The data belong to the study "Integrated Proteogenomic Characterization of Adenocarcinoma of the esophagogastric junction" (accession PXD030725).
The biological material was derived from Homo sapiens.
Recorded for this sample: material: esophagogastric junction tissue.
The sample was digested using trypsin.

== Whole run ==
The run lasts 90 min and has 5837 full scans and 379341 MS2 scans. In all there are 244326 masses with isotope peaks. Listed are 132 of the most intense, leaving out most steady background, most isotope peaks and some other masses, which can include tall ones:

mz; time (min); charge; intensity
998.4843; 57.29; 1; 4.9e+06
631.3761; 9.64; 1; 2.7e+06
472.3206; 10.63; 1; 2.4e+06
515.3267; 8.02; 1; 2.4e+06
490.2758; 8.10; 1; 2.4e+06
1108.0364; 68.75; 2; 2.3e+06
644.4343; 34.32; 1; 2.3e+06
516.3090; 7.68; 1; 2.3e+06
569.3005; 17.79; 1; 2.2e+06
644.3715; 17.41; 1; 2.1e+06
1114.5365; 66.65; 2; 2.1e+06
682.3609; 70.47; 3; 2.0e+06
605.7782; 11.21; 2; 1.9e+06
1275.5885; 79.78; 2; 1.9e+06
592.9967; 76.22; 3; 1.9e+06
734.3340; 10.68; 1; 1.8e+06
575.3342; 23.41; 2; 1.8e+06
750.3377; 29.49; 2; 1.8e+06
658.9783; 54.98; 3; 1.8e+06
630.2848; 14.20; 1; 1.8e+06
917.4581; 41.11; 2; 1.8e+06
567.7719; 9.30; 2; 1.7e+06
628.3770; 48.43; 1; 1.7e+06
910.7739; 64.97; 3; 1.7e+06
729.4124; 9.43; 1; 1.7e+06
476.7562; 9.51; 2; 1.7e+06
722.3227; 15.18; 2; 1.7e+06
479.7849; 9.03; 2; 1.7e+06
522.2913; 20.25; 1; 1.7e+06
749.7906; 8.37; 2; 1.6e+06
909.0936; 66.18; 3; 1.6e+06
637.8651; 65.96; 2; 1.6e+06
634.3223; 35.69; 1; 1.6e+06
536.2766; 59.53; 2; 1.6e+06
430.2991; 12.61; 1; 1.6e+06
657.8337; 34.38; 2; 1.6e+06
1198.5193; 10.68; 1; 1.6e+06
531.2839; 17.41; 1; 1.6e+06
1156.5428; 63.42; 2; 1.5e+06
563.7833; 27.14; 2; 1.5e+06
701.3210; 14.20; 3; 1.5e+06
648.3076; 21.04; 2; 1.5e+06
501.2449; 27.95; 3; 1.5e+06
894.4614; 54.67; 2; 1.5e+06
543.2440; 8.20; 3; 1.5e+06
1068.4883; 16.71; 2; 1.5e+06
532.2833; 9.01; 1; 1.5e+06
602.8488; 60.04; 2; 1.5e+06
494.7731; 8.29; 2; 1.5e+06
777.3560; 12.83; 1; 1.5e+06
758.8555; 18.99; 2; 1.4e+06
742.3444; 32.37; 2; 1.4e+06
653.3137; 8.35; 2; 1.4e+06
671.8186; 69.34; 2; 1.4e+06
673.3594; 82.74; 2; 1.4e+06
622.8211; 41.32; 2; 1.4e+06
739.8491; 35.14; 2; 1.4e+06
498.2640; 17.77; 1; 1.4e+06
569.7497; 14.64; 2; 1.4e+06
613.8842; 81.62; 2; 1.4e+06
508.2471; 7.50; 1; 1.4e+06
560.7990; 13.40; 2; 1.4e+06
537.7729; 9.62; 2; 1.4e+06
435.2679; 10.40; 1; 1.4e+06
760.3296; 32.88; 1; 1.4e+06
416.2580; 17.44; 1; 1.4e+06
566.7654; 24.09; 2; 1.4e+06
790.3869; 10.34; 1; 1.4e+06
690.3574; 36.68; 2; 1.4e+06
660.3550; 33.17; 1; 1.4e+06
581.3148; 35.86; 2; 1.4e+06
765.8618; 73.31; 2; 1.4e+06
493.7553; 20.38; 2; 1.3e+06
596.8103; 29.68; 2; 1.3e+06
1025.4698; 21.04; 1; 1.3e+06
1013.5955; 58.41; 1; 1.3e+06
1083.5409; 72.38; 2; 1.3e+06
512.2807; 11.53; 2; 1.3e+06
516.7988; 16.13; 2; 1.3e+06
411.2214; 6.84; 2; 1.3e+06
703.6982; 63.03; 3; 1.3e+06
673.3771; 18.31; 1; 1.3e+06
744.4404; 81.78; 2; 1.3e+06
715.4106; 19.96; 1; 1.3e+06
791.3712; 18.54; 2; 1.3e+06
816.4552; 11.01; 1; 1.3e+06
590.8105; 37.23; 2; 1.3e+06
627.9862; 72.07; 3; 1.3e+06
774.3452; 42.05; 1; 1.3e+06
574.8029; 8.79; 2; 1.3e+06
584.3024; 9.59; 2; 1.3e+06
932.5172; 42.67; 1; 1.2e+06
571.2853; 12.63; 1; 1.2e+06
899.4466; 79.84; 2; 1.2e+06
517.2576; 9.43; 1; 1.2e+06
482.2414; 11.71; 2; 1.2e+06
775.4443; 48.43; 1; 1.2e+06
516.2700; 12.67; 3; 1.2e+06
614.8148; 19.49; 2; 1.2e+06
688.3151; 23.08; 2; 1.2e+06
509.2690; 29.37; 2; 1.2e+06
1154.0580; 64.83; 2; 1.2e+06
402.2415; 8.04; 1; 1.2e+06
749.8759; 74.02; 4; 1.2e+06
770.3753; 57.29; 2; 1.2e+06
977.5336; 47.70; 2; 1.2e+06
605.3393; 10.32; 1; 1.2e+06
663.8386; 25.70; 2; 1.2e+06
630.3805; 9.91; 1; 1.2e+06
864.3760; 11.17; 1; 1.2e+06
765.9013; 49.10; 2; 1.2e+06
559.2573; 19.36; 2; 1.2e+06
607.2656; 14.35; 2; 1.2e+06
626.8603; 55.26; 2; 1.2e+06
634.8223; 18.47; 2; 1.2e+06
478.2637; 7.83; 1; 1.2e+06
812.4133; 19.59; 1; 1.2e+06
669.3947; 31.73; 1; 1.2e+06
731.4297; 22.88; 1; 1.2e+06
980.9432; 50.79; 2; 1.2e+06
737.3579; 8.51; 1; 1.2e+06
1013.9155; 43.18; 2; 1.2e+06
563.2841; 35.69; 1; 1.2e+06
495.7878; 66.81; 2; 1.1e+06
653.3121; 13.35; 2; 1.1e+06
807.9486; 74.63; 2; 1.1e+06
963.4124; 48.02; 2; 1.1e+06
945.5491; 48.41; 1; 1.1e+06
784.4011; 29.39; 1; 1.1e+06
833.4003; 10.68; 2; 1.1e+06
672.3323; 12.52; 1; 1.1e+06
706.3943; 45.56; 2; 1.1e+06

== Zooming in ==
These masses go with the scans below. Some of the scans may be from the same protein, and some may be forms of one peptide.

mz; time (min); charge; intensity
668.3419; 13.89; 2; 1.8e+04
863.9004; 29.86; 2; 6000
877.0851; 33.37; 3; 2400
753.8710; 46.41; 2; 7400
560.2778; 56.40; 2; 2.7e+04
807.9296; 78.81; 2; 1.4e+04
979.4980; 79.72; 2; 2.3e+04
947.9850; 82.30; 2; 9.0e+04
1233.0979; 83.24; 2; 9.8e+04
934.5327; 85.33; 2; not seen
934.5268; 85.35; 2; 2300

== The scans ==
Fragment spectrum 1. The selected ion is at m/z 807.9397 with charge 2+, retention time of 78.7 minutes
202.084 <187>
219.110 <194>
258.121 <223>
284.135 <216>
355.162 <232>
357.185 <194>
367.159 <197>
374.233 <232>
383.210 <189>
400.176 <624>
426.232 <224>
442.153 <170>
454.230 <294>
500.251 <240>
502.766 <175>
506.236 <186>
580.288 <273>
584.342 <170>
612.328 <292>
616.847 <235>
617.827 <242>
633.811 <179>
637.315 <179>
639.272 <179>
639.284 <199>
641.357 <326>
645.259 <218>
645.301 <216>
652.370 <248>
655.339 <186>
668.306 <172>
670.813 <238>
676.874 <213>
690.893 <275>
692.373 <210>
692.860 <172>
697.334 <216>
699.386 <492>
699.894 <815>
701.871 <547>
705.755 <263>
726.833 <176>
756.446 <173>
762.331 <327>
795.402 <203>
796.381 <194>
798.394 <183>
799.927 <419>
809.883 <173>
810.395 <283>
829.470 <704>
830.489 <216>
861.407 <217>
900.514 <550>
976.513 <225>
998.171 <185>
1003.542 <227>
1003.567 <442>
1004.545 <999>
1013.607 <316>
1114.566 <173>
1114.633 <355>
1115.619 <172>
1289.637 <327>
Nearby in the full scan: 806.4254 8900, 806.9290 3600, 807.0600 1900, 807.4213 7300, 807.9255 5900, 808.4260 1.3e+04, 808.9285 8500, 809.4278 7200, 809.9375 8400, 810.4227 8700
Shortlist: unidentified

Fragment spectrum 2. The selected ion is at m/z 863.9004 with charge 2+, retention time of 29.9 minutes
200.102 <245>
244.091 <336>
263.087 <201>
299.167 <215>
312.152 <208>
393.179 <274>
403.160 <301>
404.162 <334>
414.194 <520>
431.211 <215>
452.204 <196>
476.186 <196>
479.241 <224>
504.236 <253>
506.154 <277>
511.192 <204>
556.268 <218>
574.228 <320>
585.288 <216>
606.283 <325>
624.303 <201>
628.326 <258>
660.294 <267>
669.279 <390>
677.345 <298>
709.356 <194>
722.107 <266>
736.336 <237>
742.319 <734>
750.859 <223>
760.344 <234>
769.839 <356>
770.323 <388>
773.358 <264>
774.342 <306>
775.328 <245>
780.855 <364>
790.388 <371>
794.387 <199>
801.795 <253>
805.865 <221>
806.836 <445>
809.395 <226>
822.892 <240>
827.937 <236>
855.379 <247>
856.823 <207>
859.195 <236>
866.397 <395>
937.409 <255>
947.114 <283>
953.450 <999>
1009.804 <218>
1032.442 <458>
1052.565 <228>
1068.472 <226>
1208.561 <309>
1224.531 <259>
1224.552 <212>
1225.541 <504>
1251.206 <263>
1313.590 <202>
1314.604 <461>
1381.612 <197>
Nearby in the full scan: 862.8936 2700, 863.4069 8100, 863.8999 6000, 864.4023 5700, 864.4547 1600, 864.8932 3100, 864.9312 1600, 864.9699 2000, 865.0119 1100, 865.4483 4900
Shortlist:
#1 VAQDC[Carbamidomethyl]TVYNSDVIDK (0.50)
From: Cysteine protease ATG4C (ATG4C, Q96DT6), if the peptide is right
Peak identities: 299.17 b3, 414.19 b4, 574.23 b5, 769.84 y13-H2O^2+, 770.32 y13-NH3^2+, 773.36 y7-NH3, 774.34 b7, 790.39 y7, 805.87 y14-NH3^2+, 855.38 precursor-NH3^2+, 937.41 b8, 953.45 y8, 1313.59 y11

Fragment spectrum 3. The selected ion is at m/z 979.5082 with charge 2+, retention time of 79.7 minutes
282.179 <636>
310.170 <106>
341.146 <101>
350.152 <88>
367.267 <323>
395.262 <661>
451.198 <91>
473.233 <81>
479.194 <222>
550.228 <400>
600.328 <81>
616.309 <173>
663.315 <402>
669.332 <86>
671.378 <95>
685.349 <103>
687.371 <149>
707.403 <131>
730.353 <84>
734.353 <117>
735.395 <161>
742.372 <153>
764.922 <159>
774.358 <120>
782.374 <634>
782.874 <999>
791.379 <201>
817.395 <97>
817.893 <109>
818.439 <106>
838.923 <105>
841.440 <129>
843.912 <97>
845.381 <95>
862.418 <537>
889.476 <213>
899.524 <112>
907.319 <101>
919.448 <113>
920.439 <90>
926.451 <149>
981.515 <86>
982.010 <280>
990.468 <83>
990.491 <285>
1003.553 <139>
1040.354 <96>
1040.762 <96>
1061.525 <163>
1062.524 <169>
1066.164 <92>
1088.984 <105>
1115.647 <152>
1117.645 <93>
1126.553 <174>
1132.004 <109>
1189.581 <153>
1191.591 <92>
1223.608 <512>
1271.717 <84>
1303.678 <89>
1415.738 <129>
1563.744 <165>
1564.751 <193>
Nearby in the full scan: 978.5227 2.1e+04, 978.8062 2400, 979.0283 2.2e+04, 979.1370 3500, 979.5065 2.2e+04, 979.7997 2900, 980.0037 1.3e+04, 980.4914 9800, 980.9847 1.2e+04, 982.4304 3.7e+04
Shortlist:
#1 [Delta:H(2)C(2)]-LAALPENPPAIDWAYYK (0.90)
From: ATP synthase peripheral stalk subunit d, mitochondrial (ATP5PD, O75947)
Peak identities: 282.18 b3, 310.17 y2, 341.15 internal PEN, 367.27 a4, 395.26 b4, 473.23 y3, 669.33 y11^2+, 707.40 a7, 730.35 y5, 735.40 b7, 782.37 y13^2+, 782.87 y13^2+ 13C, 838.92 y14^2+, 845.38 y6, 1126.55 y9, 1223.61 y10, 1563.74 y13, 1564.75 y13 13C

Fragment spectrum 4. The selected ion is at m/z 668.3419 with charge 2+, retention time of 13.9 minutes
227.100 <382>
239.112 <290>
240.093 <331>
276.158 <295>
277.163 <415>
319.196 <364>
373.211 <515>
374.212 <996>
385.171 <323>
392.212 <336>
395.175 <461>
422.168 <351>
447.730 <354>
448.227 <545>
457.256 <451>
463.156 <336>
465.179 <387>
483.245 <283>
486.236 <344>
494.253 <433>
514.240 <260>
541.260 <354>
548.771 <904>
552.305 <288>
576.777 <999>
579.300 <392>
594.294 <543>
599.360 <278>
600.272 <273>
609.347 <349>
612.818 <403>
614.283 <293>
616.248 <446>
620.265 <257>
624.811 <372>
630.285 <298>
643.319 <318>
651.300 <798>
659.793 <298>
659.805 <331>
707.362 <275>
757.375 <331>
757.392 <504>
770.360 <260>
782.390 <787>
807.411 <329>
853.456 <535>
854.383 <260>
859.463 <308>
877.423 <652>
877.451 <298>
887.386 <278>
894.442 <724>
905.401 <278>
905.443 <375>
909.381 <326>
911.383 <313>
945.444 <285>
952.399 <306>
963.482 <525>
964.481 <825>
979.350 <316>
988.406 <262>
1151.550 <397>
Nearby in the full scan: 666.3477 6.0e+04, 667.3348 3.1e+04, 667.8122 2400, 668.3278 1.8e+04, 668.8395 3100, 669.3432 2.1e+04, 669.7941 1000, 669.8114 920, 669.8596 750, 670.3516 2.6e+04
Shortlist:
#1 AIAWHQQQPEK (0.99)
From: Immunoglobulin lambda variable 4-69 (IGLV4-69, A0A075B6H9)
Peak identities: 276.16 y2, 373.21 y3, 447.73 y7^2+, 579.30 b5, 707.36 b6, 757.39 y6, 877.42 y7-NH3, 894.44 y7, 963.48 b8, 1151.55 y9

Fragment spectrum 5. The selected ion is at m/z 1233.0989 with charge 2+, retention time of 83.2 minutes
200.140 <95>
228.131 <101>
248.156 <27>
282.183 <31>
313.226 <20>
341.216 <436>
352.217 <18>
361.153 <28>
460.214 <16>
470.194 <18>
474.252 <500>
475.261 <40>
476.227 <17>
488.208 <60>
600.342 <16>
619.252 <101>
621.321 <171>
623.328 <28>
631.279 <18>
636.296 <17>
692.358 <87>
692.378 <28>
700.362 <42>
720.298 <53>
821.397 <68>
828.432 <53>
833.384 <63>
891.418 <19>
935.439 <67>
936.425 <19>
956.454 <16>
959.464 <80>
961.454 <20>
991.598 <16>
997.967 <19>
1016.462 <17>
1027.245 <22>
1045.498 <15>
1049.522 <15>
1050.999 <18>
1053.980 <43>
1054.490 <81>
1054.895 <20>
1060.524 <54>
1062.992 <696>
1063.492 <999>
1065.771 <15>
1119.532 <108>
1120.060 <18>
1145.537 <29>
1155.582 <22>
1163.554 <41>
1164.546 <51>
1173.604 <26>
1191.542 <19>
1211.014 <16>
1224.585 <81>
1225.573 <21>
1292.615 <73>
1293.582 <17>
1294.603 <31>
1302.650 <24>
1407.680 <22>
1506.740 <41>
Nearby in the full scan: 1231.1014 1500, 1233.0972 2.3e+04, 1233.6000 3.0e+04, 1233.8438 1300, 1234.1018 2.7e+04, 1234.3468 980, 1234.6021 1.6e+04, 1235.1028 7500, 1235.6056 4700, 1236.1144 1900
Shortlist:
#1 NLIPFDQMTIEDLNEAFPETK (0.99)
From: ATP synthase peripheral stalk subunit d, mitochondrial (ATP5PD, O75947)
Peak identities: 200.14 a2, 228.13 b2, 248.16 y2, 313.23 a3, 341.22 b3, 361.15 internal QMT, 474.25 y4, 619.25 internal PFDQM, 621.32 y5, 692.36 y6, 700.36 b6, 720.30 internal PFDQMT, 821.40 y7, 828.43 b7, 935.44 y8, 959.46 b8, 1053.98 y18-H2O^2+, 1054.49 y18-NH3^2+, 1060.52 b9, 1062.99 y18^2+, 1063.49 y18^2+ 13C, 1119.53 y19^2+, 1145.54 y10-H2O, 1155.58 b10-H2O, 1163.55 y10, 1173.60 b10, 1224.59 precursor-NH3^2+, 1292.62 y11, 1302.65 b11, 1506.74 y13

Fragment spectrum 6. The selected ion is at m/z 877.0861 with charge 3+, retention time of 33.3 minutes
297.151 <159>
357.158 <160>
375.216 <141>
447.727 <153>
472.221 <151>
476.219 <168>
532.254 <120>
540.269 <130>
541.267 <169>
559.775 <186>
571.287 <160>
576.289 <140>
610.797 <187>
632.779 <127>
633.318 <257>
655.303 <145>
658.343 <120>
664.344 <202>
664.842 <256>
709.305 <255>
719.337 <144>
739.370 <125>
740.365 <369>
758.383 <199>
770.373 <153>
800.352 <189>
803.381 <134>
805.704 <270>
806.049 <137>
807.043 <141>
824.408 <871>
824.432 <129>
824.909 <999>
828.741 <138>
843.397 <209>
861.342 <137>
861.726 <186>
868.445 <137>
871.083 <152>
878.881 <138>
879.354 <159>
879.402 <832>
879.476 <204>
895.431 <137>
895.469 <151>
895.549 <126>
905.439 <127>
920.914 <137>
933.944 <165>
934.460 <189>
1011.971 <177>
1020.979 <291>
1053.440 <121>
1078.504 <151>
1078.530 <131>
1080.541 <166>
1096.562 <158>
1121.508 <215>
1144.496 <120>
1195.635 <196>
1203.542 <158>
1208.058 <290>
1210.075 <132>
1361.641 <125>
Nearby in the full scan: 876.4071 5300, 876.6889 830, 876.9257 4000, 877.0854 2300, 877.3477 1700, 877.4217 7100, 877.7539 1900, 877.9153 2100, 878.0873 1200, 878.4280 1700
Shortlist:
#1 LTC[Carbamidomethyl]TLSSGHSSYAIAWHQQQPEK (0.90)
From: Immunoglobulin lambda variable 4-69 (IGLV4-69, A0A075B6H9)
Peak identities: 357.16 b3-H2O, 447.73 y7^2+, 476.22 b4, 532.25 y8-NH3^2+, 571.29 b5-H2O, 576.29 y9^2+, 739.37 y6-H2O, 740.37 y6-NH3, 871.08 precursor-H2O^3+, 905.44 y15^2+, 933.94 y16^2+, 1011.97 y18-H2O^2+, 1020.98 y18^2+, 1080.54 y8, 1208.06 y21^2+

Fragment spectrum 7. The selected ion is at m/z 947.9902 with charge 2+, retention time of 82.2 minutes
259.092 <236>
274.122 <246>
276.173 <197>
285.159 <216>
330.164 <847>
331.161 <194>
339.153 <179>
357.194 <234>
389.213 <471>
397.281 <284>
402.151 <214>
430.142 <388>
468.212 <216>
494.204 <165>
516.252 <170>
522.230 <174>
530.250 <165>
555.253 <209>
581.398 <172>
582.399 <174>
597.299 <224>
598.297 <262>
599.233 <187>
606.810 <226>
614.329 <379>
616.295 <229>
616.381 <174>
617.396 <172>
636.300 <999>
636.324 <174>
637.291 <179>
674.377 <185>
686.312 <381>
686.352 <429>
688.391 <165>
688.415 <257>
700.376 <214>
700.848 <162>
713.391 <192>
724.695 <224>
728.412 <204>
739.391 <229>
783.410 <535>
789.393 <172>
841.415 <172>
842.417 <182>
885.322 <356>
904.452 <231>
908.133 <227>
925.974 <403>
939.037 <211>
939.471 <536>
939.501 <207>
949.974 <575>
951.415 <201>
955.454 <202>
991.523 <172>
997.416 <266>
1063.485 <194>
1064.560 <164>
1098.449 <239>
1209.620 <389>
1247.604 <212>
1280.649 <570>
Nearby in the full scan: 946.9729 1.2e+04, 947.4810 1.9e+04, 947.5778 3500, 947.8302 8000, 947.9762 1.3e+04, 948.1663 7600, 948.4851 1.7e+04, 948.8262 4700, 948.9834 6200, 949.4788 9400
Shortlist:
#1 TIDWVAFAEIIPQNQK and a sodium ion in place of a proton (+21.982 Da), position not fixed by the fragments (0.40)
From: ATP synthase peripheral stalk subunit d, mitochondrial (ATP5PD, O75947), if the peptide is right
Peak identities: 330.16 b3, 357.19 internal WVA, 389.21 y3, 516.25 b4, 597.30 b5-H2O, 614.33 y5, 686.35 b6, 783.41 y13^2+, 904.45 b8, 939.47 precursor-NH3^2+, 991.52 y8, 1209.62 y10, 1280.65 y11

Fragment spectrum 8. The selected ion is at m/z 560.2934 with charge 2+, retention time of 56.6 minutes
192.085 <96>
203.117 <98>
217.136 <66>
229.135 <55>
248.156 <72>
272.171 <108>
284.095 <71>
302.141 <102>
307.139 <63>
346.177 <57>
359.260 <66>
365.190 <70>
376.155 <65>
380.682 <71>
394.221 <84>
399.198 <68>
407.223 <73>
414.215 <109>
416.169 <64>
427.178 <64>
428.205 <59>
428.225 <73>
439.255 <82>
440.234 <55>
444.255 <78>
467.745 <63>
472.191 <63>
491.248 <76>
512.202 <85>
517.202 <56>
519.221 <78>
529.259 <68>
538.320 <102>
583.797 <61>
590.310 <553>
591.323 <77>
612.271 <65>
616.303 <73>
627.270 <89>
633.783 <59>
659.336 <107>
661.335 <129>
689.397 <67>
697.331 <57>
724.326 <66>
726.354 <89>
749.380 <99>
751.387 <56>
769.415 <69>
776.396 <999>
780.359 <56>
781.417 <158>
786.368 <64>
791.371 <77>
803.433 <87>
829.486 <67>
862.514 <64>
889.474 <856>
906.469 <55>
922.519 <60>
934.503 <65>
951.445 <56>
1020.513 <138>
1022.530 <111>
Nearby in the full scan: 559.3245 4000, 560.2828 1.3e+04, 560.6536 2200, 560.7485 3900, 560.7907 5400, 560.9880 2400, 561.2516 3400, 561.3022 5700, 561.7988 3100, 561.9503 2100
Shortlist:
#1 VMIWNLDTK (0.99)
From: Coronin-2A (CORO2A, Q92828)
Peak identities: 203.12 a2, 248.16 y2, 590.31 y5, 776.40 y6, 889.47 y7, 1020.51 y8

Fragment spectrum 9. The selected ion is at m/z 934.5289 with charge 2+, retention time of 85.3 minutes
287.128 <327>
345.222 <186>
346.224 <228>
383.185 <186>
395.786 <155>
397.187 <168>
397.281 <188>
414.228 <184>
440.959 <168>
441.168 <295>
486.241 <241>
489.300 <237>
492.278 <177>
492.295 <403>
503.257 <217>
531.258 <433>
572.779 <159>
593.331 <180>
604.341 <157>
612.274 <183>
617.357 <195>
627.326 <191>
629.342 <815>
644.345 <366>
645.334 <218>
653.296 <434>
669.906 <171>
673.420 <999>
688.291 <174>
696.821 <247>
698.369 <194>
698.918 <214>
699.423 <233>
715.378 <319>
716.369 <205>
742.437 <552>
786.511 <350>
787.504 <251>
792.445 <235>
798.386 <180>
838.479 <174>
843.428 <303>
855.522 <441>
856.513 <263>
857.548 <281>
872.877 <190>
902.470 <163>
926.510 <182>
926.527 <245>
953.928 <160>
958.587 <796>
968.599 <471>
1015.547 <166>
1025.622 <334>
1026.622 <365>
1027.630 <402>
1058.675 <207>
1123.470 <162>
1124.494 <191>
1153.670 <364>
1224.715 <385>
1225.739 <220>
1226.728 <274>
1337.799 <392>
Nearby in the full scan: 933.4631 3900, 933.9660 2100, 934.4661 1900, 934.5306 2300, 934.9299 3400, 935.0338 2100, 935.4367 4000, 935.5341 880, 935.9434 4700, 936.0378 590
Shortlist:
#1 TGQMLLAQGLILHFLGR (0.99)
From: Cysteine protease ATG4C (ATG4C, Q96DT6)
Peak identities: 345.22 y3, 397.28 internal GLIL, 492.30 y4, 531.26 b5, 604.34 y11-NH3^2+, 627.33 b6-NH3, 629.34 y5, 644.35 b6, 715.38 b7, 742.44 y6, 838.48 y7-NH3, 843.43 b8, 855.52 y7, 968.60 y8, 1025.62 y9, 1026.62 y9 13C, 1027.63 y9 13C2, 1153.67 y10, 1224.72 y11, 1337.80 y12

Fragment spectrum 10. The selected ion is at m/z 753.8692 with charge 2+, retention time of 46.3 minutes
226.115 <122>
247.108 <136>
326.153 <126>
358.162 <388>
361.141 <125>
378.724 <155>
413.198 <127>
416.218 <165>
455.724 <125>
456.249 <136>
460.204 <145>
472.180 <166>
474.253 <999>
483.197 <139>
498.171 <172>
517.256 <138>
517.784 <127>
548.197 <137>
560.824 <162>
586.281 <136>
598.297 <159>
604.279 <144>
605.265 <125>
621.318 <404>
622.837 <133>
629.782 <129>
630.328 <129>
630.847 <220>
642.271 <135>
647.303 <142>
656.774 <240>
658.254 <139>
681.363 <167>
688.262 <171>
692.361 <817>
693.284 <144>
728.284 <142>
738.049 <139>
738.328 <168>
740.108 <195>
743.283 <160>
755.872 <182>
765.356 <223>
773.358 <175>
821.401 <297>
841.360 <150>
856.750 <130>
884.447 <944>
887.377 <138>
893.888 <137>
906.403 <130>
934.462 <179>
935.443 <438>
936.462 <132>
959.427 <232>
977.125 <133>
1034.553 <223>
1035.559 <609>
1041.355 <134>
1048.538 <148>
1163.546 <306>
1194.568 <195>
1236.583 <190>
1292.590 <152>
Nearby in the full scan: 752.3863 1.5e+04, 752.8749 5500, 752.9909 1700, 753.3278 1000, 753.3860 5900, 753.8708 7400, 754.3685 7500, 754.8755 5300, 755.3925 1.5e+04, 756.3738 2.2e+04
Relative to scan 5, the neutral mass is about 958.46 Da lighter. Shared peaks include scan 5's y4, y5, y6, y7, y8, y10 and y11.
Shortlist:
#1 TIEDLNEAFPETK (0.99)
From: ATP synthase peripheral stalk subunit d, mitochondrial (ATP5PD, O75947)
Peak identities: 358.16 internal IED, 456.25 y4-H2O, 474.25 y4, 621.32 y5, 692.36 y6, 821.40 y7, 935.44 y8, 1048.54 y9, 1163.55 y10, 1292.59 y11

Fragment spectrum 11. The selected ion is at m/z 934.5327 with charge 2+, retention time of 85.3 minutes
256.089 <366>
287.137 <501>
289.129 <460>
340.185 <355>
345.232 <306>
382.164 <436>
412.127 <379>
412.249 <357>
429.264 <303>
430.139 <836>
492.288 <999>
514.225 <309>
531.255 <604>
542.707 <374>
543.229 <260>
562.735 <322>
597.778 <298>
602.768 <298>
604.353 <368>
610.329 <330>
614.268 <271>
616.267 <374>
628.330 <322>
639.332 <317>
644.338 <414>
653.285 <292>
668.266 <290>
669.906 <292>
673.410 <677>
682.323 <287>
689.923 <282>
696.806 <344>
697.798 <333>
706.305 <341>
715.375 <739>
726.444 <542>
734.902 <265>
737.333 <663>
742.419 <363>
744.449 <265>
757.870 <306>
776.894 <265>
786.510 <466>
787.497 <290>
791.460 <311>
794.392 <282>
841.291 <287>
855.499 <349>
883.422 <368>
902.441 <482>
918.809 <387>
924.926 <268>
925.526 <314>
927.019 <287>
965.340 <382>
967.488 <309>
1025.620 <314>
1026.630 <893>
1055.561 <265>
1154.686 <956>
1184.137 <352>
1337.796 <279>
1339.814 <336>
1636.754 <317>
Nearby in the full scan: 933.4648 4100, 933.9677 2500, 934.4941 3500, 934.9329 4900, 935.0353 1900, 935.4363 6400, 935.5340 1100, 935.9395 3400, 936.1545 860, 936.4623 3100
The same precursor as scan 9 and at about the same time. Recurring here: that scan's b5, b6, b7, y4, y9 and y12.
Shortlist:
#1 TGQMLLAQGLILHFLGR (0.90)
From: Cysteine protease ATG4C (ATG4C, Q96DT6)
Peak identities: 287.14 b3, 412.25 internal QGLI, 492.29 y4, 514.23 b5-NH3, 531.26 b5, 604.35 y11-NH3^2+, 644.34 b6, 715.38 b7, 791.46 y14^2+, 855.50 y15^2+, 883.42 b9-NH3, 925.53 precursor-H2O^2+, 1025.62 y9, 1337.80 y12

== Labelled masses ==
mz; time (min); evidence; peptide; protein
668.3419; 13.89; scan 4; AIAWHQQQPEK; IGLV4-69
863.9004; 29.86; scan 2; VAQDC[Carbamidomethyl]TVYNSDVIDK (uncertain); ATG4C, if the peptide is right
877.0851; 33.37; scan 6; LTC[Carbamidomethyl]TLSSGHSSYAIAWHQQQPEK; IGLV4-69
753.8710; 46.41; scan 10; TIEDLNEAFPETK; ATP5PD
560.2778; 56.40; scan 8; VMIWNLDTK; CORO2A
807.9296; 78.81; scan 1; not assigned; -
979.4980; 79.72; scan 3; [Delta:H(2)C(2)]-LAALPENPPAIDWAYYK; ATP5PD
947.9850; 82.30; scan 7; TIDWVAFAEIIPQNQK with a sodium ion in place of a proton (+21.982 Da) (unlocalised) (only a guess); ATP5PD, if the peptide is right
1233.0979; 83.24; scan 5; NLIPFDQMTIEDLNEAFPETK; ATP5PD
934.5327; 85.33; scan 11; TGQMLLAQGLILHFLGR; ATG4C
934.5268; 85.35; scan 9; TGQMLLAQGLILHFLGR; ATG4C

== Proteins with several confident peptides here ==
- Scans 3, 5 and 10: 3 peptides of ATP synthase peripheral stalk subunit d, mitochondrial (ATP5PD, O75947). These scans cover residues 42-58 and 124-144 of its 161 residues. Scan 7 may belong here too.
- Scans 4 and 6: 2 peptides of Immunoglobulin lambda variable 4-69 (IGLV4-69, A0A075B6H9). These scans cover residues 40-62 of its 119 residues.